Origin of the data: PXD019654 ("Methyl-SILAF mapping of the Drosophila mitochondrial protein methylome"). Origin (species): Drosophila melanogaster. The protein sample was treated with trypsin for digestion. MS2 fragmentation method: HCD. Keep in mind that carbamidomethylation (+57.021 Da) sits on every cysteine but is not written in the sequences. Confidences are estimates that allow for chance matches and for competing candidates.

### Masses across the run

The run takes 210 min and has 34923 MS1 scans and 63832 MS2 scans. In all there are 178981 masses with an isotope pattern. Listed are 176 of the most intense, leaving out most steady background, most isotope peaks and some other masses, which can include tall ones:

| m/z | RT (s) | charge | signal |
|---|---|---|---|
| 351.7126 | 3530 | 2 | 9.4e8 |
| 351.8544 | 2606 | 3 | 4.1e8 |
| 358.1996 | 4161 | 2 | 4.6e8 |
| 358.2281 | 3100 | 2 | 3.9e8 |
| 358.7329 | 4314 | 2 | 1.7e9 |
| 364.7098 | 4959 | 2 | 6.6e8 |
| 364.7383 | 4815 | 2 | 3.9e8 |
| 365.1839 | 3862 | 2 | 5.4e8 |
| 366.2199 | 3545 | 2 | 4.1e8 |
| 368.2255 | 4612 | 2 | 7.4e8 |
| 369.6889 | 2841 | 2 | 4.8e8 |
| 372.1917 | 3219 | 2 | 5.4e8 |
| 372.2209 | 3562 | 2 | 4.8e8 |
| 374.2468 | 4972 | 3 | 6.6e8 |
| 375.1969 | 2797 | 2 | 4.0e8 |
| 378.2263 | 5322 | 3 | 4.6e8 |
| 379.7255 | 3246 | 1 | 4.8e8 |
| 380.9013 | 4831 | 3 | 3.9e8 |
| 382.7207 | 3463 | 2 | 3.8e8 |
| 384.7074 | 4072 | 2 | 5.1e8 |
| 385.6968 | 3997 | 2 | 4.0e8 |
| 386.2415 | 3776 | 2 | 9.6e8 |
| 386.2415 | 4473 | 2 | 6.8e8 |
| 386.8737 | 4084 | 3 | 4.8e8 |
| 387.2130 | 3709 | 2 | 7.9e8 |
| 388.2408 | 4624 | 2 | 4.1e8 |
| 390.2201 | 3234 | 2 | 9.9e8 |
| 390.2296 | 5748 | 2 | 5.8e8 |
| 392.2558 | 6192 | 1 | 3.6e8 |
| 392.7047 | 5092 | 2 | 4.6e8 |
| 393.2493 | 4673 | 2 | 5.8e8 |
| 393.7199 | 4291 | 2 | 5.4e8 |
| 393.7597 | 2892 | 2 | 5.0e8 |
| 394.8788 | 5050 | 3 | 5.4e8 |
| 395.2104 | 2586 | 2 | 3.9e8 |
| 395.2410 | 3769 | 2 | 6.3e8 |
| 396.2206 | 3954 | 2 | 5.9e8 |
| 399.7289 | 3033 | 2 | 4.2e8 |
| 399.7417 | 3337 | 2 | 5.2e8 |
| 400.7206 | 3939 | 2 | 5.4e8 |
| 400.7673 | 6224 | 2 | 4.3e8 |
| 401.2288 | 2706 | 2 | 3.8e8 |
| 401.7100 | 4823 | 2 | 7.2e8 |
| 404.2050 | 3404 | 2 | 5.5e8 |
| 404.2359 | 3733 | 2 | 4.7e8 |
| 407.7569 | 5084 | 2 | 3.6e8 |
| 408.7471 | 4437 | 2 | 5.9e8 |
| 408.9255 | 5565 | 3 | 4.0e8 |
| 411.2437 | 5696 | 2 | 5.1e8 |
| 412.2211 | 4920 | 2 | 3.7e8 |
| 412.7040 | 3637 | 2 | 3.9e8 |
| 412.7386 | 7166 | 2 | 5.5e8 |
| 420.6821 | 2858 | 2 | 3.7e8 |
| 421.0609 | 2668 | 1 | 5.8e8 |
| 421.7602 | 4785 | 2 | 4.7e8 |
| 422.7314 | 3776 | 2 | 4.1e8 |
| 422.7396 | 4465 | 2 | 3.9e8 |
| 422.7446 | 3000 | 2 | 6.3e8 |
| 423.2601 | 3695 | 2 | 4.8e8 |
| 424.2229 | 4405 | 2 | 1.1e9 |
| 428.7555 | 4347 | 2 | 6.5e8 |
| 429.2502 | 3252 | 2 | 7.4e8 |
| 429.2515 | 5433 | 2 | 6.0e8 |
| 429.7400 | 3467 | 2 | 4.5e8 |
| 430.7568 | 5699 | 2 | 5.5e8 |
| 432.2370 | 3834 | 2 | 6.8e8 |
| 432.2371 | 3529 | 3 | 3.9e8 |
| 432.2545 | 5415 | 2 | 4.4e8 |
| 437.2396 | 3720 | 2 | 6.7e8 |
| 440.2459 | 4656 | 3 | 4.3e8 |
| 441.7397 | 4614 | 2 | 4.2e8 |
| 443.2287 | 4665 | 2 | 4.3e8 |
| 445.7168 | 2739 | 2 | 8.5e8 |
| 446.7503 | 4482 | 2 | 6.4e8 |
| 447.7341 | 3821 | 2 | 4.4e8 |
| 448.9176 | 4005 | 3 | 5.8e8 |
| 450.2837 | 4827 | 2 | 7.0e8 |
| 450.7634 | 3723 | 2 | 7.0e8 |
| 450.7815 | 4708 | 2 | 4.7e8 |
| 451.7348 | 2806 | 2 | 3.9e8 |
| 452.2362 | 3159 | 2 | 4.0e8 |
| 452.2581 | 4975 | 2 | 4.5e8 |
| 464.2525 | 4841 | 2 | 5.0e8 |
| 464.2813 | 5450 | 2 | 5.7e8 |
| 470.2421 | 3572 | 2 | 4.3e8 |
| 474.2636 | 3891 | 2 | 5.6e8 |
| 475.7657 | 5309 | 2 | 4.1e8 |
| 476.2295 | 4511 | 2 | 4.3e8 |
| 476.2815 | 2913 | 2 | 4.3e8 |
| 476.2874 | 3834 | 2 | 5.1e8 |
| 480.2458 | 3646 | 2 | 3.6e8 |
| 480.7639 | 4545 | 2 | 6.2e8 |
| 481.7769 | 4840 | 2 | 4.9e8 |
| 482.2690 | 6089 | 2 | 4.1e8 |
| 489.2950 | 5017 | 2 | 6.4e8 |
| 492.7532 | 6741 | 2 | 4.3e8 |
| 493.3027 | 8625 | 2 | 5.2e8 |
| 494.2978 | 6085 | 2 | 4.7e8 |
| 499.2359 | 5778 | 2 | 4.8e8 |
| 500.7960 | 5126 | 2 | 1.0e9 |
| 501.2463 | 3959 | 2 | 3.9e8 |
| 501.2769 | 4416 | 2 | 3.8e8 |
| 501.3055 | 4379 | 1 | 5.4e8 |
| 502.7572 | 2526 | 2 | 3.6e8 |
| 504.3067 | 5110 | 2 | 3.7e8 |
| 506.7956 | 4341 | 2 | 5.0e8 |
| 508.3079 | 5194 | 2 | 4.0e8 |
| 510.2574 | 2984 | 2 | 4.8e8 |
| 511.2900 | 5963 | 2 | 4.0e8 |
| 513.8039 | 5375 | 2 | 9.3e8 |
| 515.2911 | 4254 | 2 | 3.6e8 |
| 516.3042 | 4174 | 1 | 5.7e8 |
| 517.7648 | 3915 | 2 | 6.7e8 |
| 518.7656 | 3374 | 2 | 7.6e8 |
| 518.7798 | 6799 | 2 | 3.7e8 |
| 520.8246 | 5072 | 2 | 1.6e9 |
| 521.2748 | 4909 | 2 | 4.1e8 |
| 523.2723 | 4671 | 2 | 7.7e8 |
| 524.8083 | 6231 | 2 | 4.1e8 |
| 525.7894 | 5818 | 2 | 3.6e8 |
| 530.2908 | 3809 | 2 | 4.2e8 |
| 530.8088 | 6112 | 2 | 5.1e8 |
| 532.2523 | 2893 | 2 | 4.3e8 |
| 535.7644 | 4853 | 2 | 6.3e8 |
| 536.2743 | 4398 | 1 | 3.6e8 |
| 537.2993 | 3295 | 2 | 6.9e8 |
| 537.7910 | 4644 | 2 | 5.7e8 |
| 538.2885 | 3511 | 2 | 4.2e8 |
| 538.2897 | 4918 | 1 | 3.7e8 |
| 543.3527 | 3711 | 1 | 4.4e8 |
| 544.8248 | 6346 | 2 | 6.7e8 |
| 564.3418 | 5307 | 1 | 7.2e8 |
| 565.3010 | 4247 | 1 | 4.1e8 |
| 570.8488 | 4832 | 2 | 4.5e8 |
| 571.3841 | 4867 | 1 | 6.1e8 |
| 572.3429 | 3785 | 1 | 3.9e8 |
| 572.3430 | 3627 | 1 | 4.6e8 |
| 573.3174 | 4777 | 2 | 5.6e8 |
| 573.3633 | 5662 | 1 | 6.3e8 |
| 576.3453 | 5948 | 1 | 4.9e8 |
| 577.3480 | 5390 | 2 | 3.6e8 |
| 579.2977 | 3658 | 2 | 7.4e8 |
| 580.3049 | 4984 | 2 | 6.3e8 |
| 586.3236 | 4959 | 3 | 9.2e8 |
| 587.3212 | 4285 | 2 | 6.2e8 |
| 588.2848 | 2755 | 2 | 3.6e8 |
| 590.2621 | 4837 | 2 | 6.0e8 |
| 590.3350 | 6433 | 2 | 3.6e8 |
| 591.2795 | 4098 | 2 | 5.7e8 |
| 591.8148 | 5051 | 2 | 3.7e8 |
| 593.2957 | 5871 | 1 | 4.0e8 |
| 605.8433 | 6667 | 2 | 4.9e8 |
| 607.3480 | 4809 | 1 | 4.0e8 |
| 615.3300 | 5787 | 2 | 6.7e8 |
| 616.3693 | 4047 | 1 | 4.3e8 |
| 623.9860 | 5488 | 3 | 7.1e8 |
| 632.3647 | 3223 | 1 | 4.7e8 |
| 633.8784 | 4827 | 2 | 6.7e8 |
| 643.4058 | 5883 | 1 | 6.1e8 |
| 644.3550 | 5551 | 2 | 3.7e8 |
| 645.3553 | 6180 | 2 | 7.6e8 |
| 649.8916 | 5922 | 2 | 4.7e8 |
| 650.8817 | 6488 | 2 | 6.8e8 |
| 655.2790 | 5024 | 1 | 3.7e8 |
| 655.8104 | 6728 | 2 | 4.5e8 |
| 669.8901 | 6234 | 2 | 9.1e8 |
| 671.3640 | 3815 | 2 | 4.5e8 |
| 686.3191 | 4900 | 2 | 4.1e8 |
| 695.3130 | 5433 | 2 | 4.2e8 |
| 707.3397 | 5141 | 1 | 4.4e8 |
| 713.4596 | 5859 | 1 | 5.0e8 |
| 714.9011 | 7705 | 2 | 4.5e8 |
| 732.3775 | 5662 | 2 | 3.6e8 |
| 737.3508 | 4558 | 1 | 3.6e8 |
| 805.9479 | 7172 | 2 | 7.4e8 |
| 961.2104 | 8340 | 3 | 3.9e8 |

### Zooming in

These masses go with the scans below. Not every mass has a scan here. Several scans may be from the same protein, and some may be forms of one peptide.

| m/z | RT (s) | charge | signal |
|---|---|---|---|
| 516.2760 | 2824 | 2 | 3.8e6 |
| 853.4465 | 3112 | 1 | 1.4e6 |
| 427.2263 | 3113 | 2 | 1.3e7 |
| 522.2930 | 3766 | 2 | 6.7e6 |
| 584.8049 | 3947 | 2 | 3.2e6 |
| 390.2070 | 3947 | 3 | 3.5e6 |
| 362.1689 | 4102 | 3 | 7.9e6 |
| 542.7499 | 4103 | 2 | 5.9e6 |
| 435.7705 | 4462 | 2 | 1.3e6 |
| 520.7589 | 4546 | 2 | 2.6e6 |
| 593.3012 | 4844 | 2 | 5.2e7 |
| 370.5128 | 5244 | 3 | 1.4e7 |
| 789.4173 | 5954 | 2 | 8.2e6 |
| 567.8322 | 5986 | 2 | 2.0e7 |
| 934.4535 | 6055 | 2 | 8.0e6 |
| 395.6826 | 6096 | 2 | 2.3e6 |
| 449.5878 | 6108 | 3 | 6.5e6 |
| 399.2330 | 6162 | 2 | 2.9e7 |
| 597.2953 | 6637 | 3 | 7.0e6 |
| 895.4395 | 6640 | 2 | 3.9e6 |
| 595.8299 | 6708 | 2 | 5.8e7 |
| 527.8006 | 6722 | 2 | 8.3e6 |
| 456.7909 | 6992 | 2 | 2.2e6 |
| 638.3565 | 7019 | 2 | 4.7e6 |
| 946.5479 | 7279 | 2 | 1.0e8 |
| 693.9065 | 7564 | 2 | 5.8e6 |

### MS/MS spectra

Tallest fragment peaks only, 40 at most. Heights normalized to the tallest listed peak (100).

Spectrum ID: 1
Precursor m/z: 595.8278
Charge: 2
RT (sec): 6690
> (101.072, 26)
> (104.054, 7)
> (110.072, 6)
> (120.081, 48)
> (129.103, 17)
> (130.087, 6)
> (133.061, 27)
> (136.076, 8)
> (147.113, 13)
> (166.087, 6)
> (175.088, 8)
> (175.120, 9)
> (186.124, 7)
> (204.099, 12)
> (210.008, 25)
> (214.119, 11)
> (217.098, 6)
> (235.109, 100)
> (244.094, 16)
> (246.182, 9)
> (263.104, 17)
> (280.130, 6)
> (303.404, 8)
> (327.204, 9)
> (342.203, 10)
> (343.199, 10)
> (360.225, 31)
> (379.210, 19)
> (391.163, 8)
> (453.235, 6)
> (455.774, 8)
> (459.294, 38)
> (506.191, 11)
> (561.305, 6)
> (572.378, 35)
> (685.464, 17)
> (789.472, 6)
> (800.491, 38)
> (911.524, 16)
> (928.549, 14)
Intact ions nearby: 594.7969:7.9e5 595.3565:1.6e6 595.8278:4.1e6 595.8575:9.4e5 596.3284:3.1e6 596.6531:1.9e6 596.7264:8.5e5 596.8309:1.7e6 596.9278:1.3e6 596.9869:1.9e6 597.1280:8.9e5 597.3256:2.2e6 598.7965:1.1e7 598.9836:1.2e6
Peptide candidates:
1. DFQDIIVNVK, 0.99
Matched peaks:
ion	m/z
immonium Q	101.072
immonium F	120.081
y1-H2O	129.103
y1-NH3	130.087
y1	147.113
int(VN-CO)	186.124
int(VN)	214.119
a2	235.109
int(QD)	244.094
y2	246.182
b2	263.104
int(IVN)	327.204
int(DII)	342.203
y3-NH3	343.199
y3	360.225
b3	391.163
y8-H2O²⁺	455.774
y4	459.294
b4	506.191
y5	572.378
y6	685.464
y7	800.491
y8-NH3	911.524
y8	928.549

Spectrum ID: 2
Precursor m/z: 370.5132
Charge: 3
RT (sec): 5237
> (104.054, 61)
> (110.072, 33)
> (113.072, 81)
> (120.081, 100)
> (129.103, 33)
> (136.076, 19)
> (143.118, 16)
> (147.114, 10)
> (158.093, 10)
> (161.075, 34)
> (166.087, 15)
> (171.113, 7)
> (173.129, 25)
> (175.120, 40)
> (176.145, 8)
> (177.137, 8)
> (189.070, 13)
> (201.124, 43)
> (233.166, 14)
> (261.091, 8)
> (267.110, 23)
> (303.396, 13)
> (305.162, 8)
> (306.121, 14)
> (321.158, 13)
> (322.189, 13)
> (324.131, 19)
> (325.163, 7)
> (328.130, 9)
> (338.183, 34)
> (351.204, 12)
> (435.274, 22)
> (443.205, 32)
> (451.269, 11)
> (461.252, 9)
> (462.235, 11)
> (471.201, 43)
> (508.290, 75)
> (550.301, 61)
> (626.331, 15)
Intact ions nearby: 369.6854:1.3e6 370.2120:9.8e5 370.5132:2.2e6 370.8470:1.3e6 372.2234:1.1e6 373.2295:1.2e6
Peptide candidates:
1. HEGFMGLYR, 0.99
Matched peaks:
ion	m/z
immonium M	104.054
immonium H	110.072
immonium F	120.081
immonium Y	136.076
int(GL-CO)	143.118
y1-NH3	158.093
int(MG-CO)	161.075
int(GL)	171.113
y1	175.120
int(MG)	189.070
b2	267.110
b3-H2O	306.121
y2-NH3	321.158
b3	324.131
y2	338.183
a4	443.205
y3	451.269
b4	471.201
y4	508.290

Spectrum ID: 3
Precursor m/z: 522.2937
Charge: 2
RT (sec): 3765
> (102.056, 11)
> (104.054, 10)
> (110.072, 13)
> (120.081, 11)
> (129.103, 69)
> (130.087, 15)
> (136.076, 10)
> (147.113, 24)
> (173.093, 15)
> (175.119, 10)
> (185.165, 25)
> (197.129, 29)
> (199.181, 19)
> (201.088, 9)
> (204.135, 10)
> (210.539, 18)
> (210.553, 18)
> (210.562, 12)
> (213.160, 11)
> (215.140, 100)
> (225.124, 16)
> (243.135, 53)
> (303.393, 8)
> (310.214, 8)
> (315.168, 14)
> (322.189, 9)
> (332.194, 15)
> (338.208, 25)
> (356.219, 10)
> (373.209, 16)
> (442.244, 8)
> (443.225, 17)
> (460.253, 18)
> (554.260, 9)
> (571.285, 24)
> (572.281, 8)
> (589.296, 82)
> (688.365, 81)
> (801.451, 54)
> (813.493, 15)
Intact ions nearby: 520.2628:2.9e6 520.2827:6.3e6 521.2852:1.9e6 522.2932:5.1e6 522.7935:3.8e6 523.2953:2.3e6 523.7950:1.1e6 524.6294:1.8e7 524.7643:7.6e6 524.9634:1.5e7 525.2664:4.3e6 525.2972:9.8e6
Peptide candidates:
1. ELLVEQQGK, 0.99
Matched peaks:
ion	m/z
a1	102.056
y1-H2O	129.103
y1-NH3	130.087
y1	147.113
int(LV-CO)	185.165
y2	204.135
int(LV)	213.160
a2	215.140
b2-H2O	225.124
b2	243.135
y3-NH3	315.168
y3	332.194
b3-H2O	338.208
b3	356.219
y4-H2O	442.244
y4-NH3	443.225
y4	460.253
y5-H2O	571.285
y5	589.296
y6	688.365
y7	801.451

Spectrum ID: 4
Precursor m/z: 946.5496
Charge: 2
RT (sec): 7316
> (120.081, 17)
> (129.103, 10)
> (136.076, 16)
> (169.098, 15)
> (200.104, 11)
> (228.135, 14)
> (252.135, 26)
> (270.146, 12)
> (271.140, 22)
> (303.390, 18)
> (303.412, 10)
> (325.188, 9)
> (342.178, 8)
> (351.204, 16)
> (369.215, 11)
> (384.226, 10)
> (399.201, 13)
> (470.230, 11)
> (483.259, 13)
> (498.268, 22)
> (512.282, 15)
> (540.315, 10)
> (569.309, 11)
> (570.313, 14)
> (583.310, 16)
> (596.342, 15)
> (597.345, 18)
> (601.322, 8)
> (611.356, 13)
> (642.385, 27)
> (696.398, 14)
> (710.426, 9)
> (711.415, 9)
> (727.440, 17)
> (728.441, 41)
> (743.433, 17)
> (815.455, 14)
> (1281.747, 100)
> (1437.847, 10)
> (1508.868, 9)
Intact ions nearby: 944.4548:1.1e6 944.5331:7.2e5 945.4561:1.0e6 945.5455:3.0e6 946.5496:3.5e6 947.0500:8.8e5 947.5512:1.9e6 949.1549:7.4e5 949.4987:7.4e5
Peptide candidates:
1. AAGAIAGVPAASLVTPADVIK, 0.90
Matched peaks:
ion	m/z
y1-H2O	129.103
b3	200.104
int(AGV)	228.135
int(TPA-H2O)	252.135
int(TPA)	270.146
b4	271.140
int(AGVP)	325.188
int(VTPA)	369.215
b5	384.226
b7	512.282
b8	611.356
y6	642.385
y15-H2O²⁺	710.426
y7	743.433
y13	1281.747
y15	1437.847
y16	1508.868

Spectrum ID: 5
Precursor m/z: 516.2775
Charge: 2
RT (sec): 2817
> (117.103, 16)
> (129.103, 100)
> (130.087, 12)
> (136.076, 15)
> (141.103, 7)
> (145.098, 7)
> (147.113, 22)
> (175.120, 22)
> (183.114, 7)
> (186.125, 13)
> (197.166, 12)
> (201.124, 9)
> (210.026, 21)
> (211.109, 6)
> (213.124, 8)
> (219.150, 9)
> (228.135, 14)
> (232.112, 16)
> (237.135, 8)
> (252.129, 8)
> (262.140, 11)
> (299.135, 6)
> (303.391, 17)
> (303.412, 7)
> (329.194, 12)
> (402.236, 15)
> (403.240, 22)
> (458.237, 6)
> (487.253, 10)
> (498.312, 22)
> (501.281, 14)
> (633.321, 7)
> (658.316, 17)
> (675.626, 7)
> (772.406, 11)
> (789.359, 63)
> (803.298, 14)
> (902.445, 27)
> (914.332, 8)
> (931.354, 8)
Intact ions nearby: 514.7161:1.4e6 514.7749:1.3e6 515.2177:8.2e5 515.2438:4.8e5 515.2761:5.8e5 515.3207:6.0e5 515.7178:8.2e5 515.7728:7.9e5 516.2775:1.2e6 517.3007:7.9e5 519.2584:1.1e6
Peptide candidates:
1. KIMAEEGPR picked at isotope +1, 0.99
Matched peaks:
ion	m/z
y1	175.120
y3	329.194
y4	458.237
y6	658.316
y7	789.359
y8	902.445

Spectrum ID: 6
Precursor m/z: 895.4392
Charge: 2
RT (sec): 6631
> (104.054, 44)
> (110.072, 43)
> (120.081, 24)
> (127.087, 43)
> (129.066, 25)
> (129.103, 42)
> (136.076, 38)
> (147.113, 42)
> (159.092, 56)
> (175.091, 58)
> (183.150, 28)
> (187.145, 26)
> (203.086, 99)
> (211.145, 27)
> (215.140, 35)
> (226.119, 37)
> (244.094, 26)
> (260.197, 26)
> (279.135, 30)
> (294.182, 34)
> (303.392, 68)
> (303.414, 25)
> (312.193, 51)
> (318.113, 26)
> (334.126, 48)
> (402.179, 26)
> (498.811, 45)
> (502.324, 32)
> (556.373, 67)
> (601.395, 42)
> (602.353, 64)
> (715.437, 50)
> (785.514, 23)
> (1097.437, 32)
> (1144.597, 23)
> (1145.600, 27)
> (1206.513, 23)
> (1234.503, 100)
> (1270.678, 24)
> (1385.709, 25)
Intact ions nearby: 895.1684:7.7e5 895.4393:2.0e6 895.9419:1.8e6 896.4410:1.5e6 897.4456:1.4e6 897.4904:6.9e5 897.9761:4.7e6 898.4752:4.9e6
Peptide candidates:
1. AMMADKDGYNHPLTLL, 0.90
Matched peaks:
ion	m/z
immonium M	104.054
immonium H	110.072
immonium Y	136.076
a2	175.091
b2	203.086
int(PLT-H2O)	294.182
int(PLT)	312.193
int(MAD)	318.113
b3	334.126
y5	556.373
b10	1097.437
a11	1206.513
b11	1234.503
y11	1270.678
y12	1385.709

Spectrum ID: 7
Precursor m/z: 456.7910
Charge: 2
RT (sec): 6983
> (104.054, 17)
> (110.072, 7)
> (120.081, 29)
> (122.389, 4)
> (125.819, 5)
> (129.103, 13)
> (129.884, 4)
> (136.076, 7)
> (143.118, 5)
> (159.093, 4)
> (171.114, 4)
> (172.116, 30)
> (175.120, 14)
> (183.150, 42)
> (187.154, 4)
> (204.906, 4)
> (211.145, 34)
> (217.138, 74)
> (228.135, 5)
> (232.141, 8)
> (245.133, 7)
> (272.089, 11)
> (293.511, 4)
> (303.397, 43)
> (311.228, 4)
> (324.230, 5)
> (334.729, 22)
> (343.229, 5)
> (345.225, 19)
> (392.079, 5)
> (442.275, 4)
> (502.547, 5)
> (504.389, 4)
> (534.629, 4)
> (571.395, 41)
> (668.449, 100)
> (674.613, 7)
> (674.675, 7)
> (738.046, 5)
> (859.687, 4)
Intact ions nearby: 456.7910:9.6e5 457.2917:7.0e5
Peptide candidates:
1. MLPLILGR, 0.98
Matched peaks:
ion	m/z
immonium M	104.054
int(LG-CO)	143.118
int(LG)	171.114
y1	175.120
int(LP-CO)	183.150
int(LP)	211.145
a2	217.138
y2	232.141
b2	245.133
int(LPL)	324.230
y6²⁺	334.729
y3	345.225
y5	571.395
y6	668.449

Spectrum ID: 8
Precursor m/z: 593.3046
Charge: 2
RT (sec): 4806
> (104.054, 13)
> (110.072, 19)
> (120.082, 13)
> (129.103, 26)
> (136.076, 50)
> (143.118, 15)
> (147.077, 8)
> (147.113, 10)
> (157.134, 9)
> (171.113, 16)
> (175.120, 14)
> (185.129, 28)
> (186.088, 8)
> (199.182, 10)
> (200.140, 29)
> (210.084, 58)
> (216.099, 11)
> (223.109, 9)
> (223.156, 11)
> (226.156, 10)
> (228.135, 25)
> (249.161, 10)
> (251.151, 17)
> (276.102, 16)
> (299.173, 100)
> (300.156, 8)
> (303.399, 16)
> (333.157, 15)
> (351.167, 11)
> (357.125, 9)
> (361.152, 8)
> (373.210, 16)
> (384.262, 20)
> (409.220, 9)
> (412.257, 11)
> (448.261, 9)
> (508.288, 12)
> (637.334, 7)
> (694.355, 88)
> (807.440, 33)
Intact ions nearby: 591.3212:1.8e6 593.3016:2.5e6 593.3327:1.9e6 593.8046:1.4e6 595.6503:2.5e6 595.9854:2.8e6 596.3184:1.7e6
Peptide candidates:
1. AGSYIGEVAYR, 0.90
Matched peaks:
ion	m/z
immonium Y	136.076
y1	175.120
b3	216.099
int(IGE)	300.156
b4-H2O	361.152
y3	409.220
y4	508.288
y5	637.334
y6	694.355
y7	807.440

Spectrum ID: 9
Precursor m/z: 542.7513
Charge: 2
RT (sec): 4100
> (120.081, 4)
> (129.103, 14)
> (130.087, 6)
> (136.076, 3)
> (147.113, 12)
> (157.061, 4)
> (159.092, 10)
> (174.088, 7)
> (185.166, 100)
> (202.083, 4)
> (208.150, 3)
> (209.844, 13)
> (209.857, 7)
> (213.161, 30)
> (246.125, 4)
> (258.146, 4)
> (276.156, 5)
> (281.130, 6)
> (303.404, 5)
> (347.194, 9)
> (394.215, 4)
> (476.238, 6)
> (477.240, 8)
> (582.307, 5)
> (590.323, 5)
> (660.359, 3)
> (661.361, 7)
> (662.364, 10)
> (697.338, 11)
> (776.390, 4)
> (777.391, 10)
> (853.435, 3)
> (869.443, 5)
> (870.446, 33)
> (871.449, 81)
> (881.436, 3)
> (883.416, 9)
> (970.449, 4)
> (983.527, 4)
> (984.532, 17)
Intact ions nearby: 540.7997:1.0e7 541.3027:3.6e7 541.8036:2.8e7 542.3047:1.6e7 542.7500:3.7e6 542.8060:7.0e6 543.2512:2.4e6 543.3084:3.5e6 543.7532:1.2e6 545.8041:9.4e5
Peptide candidates:
1. NSWDCFKK, 0.90
Matched peaks:
ion	m/z
immonium F	120.081
y1-H2O	129.103
y1-NH3	130.087
y1	147.113
immonium W	159.092
a2	174.088
b2	202.083
y4	582.307
y5	697.338
y6	883.416
y7	970.449

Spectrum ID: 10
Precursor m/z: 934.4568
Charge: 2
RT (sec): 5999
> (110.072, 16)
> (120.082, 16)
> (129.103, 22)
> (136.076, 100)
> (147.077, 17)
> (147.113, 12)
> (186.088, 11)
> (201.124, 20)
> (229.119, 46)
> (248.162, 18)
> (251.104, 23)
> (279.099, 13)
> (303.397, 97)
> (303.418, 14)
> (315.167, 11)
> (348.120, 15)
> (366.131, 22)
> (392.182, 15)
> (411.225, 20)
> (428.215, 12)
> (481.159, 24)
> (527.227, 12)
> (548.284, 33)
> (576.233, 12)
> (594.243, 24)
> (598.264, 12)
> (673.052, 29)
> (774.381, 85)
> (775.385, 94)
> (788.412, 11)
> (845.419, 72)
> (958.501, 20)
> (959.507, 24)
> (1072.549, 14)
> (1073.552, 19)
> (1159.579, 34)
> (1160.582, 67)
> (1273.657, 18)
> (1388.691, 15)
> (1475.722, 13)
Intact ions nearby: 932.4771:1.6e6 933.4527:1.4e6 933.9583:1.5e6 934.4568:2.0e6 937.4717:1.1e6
Peptide candidates:
1. IDYSDLSNIAPEHYTK picked at isotope +2, 0.95
Matched peaks:
ion	m/z
immonium H	110.072
y1-H2O	129.103
immonium Y	136.076
y1	147.113
a2	201.124
b2	229.119
y2	248.162
int(YS)	251.104
int(DY)	279.099
int(LSN)	315.167
int(DYS-H2O)	348.120
int(DYS)	366.131
b3	392.182
y3	411.225
int(DYSD)	481.159
int(PEHY)	527.227
y4	548.284
b5-H2O	576.233
b5	594.243
y6	774.381
y6 13C	775.385
y7	845.419
y8	958.501
y8 13C	959.507
y9	1072.549
y9 13C	1073.552
y10	1159.579
y10 13C	1160.582

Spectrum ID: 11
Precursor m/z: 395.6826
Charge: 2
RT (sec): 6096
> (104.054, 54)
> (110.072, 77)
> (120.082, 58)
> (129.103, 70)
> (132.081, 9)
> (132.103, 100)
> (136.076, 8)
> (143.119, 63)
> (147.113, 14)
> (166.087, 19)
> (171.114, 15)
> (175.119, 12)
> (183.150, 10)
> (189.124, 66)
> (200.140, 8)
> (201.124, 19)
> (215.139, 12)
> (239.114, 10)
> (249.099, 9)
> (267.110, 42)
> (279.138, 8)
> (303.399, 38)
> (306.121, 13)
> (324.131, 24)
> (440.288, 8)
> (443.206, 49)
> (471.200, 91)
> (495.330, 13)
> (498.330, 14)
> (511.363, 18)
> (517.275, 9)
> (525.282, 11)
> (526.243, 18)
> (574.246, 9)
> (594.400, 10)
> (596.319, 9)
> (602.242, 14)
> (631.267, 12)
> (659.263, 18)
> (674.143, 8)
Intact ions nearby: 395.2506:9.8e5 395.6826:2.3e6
Relative to scan 2, the neutral mass is about 319.17 Da lighter. Recurring here: scan 2's b2, b3 and b4. Shifted by that mass: that scan's y3 to 132.103 (y1 here), y4 to 189.124 (y2 here).
Peptide candidates:
1. HEGFMGL, 0.98
Matched peaks:
ion	m/z
immonium M	104.054
immonium H	110.072
immonium F	120.082
y1	132.103
y2-H2O	171.114
y2	189.124
a2	239.114
b2-H2O	249.099
b2	267.110
b3-H2O	306.121
b3	324.131
a4	443.206
b4	471.200
a5	574.246
b5	602.242
a6	631.267
b6	659.263

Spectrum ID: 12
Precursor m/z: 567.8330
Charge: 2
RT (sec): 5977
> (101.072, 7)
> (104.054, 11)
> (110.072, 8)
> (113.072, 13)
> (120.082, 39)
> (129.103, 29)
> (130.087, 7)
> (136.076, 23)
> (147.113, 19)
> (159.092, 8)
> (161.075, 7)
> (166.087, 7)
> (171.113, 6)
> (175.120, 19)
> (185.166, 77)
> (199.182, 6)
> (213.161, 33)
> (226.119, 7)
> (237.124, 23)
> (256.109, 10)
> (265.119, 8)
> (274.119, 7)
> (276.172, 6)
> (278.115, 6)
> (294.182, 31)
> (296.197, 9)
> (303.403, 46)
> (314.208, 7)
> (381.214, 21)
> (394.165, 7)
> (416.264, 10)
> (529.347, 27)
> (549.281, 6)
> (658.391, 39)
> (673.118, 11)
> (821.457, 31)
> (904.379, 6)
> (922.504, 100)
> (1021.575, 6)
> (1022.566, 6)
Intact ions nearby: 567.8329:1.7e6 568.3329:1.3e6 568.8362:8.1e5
Peptide candidates:
1. LVTYELLQR, 0.99
Matched peaks:
ion	m/z
immonium Q	101.072
immonium Y	136.076
y1	175.120
a2	185.166
b2	213.161
int(TY-CO)	237.124
int(TY)	265.119
b3-H2O	296.197
b3	314.208
int(TYE)	394.165
y3	416.264
y4	529.347
y5	658.391
y6	821.457
y7	922.504
y8	1021.575

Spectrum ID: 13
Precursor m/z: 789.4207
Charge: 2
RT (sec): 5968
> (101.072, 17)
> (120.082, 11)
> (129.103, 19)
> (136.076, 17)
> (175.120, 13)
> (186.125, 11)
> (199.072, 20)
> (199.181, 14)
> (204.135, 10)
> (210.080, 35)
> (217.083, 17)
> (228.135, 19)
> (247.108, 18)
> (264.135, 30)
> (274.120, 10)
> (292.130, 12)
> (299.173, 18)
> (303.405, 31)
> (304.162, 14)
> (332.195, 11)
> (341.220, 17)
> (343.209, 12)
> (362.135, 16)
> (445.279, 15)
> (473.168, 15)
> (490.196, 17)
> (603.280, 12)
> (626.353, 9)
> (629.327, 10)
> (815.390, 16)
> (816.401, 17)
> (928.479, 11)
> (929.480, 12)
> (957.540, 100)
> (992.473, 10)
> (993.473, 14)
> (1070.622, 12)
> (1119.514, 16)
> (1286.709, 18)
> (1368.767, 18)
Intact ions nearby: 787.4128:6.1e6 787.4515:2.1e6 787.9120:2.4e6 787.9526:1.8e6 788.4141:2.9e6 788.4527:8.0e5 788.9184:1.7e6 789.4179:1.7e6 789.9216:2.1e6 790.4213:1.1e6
Peptide candidates:
1. QYSELPTNSLLQGK, 0.90
Matched peaks:
ion	m/z
a1	101.072
y1-H2O	129.103
immonium Y	136.076
y2-H2O	186.125
int(SE-H2O)	199.072
y2	204.135
int(SE)	217.083
a2	264.135
b2-H2O	274.120
b2	292.130
int(LQG)	299.173
y3	332.195
b3-NH3	362.135
y4	445.279
b4-H2O	490.196
b5-H2O	603.280
int(PTNSLL)	626.353
y9	957.540
y10	1070.622
y12	1286.709

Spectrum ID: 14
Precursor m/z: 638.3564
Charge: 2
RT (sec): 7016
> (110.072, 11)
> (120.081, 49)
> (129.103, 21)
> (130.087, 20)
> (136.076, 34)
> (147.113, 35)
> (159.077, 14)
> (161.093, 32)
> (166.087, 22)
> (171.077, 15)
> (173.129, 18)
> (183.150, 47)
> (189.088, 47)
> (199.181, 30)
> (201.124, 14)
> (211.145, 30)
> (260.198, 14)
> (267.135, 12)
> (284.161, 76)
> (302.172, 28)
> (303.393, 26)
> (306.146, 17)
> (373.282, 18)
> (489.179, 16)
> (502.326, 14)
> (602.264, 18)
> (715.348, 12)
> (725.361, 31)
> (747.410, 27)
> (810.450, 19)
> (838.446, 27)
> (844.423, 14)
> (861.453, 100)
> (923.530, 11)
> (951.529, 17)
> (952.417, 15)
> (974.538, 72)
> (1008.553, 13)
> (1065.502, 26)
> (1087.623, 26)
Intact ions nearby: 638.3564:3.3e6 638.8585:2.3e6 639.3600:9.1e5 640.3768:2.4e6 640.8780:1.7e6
Peptide candidates:
1. TSLLNNMELIK, 0.99
Matched peaks:
ion	m/z
y1-H2O	129.103
y1-NH3	130.087
y1	147.113
a2	161.093
b2-H2O	171.077
int(SL-CO)	173.129
b2	189.088
int(SL)	201.124
y2	260.198
b3-H2O	284.161
b3	302.172
y3	373.282
int(NNME)	489.179
y4	502.326
y6	747.410
y7-NH3	844.423
y7	861.453
y8	974.538
y9	1087.623

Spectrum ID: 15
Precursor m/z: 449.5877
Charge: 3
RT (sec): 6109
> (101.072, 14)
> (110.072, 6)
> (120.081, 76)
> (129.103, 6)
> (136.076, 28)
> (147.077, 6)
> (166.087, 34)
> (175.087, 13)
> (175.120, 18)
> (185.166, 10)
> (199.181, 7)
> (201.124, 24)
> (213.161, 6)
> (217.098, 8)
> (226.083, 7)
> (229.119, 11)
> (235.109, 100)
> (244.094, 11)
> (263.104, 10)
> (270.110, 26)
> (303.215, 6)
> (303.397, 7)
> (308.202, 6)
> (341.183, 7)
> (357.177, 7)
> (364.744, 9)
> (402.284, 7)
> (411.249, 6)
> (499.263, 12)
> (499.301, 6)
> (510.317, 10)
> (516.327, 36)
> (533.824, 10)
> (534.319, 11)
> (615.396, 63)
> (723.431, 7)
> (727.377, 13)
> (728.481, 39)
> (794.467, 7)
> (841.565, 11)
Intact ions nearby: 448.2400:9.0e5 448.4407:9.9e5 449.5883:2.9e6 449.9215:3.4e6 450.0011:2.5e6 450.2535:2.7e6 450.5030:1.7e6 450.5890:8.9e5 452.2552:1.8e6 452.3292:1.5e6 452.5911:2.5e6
Compared with scan 1, this peptide measures about 156.10 Da heavier. The peaks in common include scan 1's b2. Shifted by that mass: scan 1's y1 to 303.215 (y2 here), y2 to 402.284 (y3 here), y3 to 516.327 (y4 here), y4 to 615.396 (y5 here), y5 to 728.481 (y6 here).
Peptide candidates:
1. DFQDIIVNVKR, 0.99
Matched peaks:
ion	m/z
immonium Q	101.072
immonium F	120.081
y1	175.120
int(IV-CO)	185.166
int(DI-CO)	201.124
int(IV)	213.161
int(DI)	229.119
a2	235.109
int(QD)	244.094
b2	263.104
y2	303.215
y5²⁺	308.202
int(QDI)	357.177
y6²⁺	364.744
y3	402.284
y4-NH3	499.301
y4	516.327
y9-H2O²⁺	533.824
y9-NH3²⁺	534.319
y5	615.396
y6	728.481
y7	841.565

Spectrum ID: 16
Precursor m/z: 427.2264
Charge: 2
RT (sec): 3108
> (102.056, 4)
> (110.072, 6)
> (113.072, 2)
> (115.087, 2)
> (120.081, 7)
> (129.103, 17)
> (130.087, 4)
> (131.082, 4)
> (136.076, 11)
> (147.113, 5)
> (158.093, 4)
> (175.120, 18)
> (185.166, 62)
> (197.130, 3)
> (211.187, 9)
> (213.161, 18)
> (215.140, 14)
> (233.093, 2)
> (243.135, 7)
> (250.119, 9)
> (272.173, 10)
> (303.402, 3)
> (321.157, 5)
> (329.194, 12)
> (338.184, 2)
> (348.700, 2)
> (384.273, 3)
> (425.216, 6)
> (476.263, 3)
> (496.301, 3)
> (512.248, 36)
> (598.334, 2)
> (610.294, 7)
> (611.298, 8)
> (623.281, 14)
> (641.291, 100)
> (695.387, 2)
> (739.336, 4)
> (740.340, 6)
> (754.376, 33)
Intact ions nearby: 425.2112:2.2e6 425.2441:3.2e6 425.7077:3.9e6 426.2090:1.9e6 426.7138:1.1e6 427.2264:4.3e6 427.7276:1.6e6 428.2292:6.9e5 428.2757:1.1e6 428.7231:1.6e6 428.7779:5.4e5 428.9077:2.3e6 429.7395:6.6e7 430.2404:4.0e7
Peptide candidates:
1. VLESSYR, 0.99
Matched peaks:
ion	m/z
immonium E	102.056
immonium Y	136.076
y1-NH3	158.093
y1	175.120
a2	185.166
b2	213.161
int(LE-CO)	215.140
int(LE)	243.135
y2-NH3	321.157
y2	338.184
y3	425.216
y4	512.248
y5-H2O	623.281
y5	641.291
y6	754.376

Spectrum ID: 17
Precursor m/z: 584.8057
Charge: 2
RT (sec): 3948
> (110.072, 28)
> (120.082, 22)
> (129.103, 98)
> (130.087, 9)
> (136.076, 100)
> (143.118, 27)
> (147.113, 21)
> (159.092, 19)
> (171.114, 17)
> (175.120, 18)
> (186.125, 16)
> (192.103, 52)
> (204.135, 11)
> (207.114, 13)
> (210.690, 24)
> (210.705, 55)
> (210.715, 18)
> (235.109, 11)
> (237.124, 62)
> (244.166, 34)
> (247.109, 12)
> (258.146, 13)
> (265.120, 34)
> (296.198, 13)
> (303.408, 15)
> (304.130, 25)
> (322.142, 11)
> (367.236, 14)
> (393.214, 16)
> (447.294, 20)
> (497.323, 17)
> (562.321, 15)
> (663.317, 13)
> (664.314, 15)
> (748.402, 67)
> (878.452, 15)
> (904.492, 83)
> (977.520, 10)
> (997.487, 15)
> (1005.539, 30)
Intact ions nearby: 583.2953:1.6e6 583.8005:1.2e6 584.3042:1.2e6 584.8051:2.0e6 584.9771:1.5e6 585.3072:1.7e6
Peptide candidates:
1. YTGVWDATKK, 0.99
Matched peaks:
ion	m/z
y1-H2O	129.103
y1-NH3	130.087
immonium Y	136.076
y1	147.113
immonium W	159.092
a2	237.124
b2-H2O	247.109
int(TGV)	258.146
b2	265.120
b3-H2O	304.130
b3	322.142
y4	447.294
y5	562.321
y6	748.402
y8	904.492
y9	1005.539

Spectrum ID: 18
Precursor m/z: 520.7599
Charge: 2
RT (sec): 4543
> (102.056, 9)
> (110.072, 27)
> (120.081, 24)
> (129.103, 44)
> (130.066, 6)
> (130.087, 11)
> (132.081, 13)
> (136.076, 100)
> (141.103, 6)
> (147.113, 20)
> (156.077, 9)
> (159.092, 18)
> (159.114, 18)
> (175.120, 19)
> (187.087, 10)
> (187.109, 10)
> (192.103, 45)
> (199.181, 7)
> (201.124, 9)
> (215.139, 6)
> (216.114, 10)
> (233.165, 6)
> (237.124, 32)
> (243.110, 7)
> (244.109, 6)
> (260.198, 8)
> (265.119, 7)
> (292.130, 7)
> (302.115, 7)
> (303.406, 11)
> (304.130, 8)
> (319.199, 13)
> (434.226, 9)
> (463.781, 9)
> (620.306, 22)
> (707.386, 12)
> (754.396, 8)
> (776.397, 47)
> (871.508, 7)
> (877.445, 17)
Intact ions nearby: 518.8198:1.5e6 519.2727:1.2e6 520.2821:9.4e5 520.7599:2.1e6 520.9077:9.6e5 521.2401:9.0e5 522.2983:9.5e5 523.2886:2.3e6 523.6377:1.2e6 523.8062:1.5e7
Compared with scan 17, the neutral mass is about 128.09 Da lighter. Recurring here: that scan's b2 and y1. Shifted by that mass: that scan's y4 to 319.199 (y3 here), y5 to 434.226 (y4 here), y6 to 620.306 (y5 here), y8 to 776.397 (y7 here), y9 to 877.445 (y8 here).
Peptide candidates:
1. YTGVWDATK, 0.99
Matched peaks:
ion	m/z
y1-H2O	129.103
y1-NH3	130.087
immonium Y	136.076
y1	147.113
immonium W	159.092
a2	237.124
b2	265.119
int(WD)	302.115
b3-H2O	304.130
y3	319.199
y4	434.226
y5	620.306
y7	776.397
y8	877.445

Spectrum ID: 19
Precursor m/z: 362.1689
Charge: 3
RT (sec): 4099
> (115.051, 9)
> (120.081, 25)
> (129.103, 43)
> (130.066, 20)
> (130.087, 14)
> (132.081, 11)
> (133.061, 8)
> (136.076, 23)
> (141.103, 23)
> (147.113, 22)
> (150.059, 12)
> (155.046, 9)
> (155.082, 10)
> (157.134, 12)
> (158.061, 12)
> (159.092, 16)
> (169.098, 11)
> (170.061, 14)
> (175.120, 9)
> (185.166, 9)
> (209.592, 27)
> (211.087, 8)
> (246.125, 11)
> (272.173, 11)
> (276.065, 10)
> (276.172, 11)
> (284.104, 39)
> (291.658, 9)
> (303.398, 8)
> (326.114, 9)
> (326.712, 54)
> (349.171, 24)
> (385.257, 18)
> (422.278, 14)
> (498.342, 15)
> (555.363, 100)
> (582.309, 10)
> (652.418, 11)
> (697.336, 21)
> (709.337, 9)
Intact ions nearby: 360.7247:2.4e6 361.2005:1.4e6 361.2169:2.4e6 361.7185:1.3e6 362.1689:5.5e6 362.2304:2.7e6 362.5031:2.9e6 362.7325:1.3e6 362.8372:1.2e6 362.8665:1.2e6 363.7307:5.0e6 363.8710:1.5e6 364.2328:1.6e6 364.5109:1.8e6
Same neutral mass as scan 9, in a different charge state and at about the same time. Recurring here: that scan's y1, y4 and y5.
Peptide candidates:
1. NSWDCFKK, 0.99
Matched peaks:
ion	m/z
immonium F	120.081
y1-H2O	129.103
y1-NH3	130.087
y1	147.113
immonium W	159.092
y4²⁺	291.658
y5²⁺	349.171
y3	422.278
y4	582.309
y5	697.336

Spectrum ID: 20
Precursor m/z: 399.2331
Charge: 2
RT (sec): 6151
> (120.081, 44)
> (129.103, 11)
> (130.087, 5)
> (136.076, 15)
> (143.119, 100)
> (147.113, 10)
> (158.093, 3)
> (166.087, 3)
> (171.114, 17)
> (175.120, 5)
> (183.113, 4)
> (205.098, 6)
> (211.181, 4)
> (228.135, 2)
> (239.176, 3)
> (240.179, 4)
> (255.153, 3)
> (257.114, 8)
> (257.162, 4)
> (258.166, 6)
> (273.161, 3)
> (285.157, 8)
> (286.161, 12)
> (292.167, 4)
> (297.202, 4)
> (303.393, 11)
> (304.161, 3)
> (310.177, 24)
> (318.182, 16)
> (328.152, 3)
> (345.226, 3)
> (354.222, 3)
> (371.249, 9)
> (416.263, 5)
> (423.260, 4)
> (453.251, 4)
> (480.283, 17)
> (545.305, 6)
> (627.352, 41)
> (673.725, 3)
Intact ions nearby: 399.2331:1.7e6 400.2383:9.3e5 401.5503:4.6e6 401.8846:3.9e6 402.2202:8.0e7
Peptide candidates:
1. GIFGLYK, 0.50
2. GLFGLYK, 0.50
Matched peaks for the leading candidate:
ion	m/z
immonium F	120.081
y1-H2O	129.103
y1-NH3	130.087
immonium Y	136.076
a2	143.119
y1	147.113
b2	171.114
int(FG)	205.098
y2-H2O	292.167
y2	310.177
b3	318.182
y3	423.260
y4	480.283
y5	627.352

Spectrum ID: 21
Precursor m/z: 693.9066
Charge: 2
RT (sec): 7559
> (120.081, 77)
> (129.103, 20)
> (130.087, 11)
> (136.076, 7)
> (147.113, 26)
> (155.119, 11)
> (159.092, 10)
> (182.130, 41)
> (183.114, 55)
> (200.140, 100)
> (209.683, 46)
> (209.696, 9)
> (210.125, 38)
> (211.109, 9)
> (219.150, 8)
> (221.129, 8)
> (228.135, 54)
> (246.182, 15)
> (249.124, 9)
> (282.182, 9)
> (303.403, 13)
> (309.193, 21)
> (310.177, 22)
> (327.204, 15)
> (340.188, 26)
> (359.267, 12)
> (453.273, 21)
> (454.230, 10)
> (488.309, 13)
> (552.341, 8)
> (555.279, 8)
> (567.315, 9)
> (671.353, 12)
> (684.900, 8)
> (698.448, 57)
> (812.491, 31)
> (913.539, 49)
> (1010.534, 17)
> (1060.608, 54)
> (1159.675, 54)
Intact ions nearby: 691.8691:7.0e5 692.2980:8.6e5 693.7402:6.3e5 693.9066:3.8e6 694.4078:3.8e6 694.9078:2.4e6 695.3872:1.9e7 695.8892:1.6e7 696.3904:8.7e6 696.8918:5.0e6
Peptide candidates:
1. QVVFTNPLEIVK, 0.99
Matched peaks:
ion	m/z
immonium F	120.081
y1-H2O	129.103
y1-NH3	130.087
y1	147.113
a2	200.140
b2-H2O	210.125
b2-NH3	211.109
int(FT-CO)	221.129
b2	228.135
y2	246.182
int(FT)	249.124
b3-H2O	309.193
b3-NH3	310.177
b3	327.204
int(PLE)	340.188
y3	359.267
int(PLEI)	453.273
int(NPLE)	454.230
y4	488.309
int(PLEIV)	552.341
b6-H2O	671.353
parent-H2O²⁺	684.900
y6	698.448
y7	812.491
y8	913.539
b9-H2O	1010.534
y9	1060.608
y10	1159.675

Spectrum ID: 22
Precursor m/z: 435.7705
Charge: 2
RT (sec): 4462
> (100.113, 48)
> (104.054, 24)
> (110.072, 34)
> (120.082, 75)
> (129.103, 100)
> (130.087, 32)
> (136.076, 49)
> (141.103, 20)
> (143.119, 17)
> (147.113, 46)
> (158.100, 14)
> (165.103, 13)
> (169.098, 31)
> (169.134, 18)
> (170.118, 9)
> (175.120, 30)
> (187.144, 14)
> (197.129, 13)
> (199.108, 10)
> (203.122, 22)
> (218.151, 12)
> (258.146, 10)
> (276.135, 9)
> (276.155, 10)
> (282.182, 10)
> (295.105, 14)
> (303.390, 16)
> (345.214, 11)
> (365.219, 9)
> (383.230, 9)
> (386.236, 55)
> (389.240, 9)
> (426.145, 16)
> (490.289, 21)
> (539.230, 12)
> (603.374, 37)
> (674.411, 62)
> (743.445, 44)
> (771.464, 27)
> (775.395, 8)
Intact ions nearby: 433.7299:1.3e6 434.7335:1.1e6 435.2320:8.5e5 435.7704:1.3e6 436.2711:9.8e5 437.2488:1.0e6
Peptide candidates:
1. VPAITIEK, 0.99
Matched peaks:
ion	m/z
y1-H2O	129.103
y1-NH3	130.087
y1	147.113
a2	169.134
b2	197.129
y2-H2O	258.146
y2	276.155
int(PAI)	282.182
int(PAIT)	383.230
y7²⁺	386.236
y3	389.240
y4	490.289
y5	603.374
y6	674.411
y7	771.464

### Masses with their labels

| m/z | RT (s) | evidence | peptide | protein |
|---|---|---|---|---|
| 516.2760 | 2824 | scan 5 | KIMAEEGPR picked at isotope +1 | Aralar |
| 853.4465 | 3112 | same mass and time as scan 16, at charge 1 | VLESSYR | Aralar |
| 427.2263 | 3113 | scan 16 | VLESSYR | Aralar |
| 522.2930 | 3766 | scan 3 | ELLVEQQGK | Dci |
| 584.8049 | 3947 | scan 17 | YTGVWDATKK | Aralar |
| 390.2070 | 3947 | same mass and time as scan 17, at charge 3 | YTGVWDATKK | Aralar |
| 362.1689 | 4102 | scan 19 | NSWDCFKK | Aralar |
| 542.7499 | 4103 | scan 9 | NSWDCFKK | Aralar |
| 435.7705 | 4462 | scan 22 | VPAITIEK | frm |
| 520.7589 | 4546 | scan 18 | YTGVWDATK | Aralar |
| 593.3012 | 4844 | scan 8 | AGSYIGEVAYR | Aralar |
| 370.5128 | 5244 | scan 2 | HEGFMGLYR | Aralar |
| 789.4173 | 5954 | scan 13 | QYSELPTNSLLQGK | Dci |
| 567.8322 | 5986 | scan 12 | LVTYELLQR | Aralar |
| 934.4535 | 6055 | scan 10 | IDYSDLSNIAPEHYTK picked at isotope +2 | Aralar |
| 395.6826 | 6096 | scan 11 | HEGFMGL | Aralar |
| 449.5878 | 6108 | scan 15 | DFQDIIVNVKR | Aralar |
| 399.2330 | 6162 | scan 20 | GIFGLYK (I or L uncertain) | Aralar |
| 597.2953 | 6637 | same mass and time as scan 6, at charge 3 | AMMADKDGYNHPLTLL | Aralar |
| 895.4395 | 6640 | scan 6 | AMMADKDGYNHPLTLL | Aralar |
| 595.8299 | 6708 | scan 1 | DFQDIIVNVK | Aralar |
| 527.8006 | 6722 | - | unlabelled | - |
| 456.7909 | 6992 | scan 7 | MLPLILGR | Dci |
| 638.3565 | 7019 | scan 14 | TSLLNNMELIK | Aralar |
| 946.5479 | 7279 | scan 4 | AAGAIAGVPAASLVTPADVIK | Aralar |
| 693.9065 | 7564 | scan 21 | QVVFTNPLEIVK | Aralar |

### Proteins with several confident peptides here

- Scans 1, 2, 4, 5, 6, 8, 9, 10, 11, 12, 14, 15, 16, 17, 18, 19, 20 and 21: 17 peptides of Electrogenic aspartate/glutamate antiporter Aralar, mitochondrial (Aralar, Q9VA73). These scans cover residues 200-210, 239-249, 300-315, 339-345, 375-393, 397-405, 455-466, 491-497, 522-558, 572-589 and 610-618 of its 695 residues.
- Scans 3, 7 and 13: 3 peptides of GH11143p (Dci, Q8MR61). These scans cover residues 11-19, 155-162 and 205-218 of its 265 residues.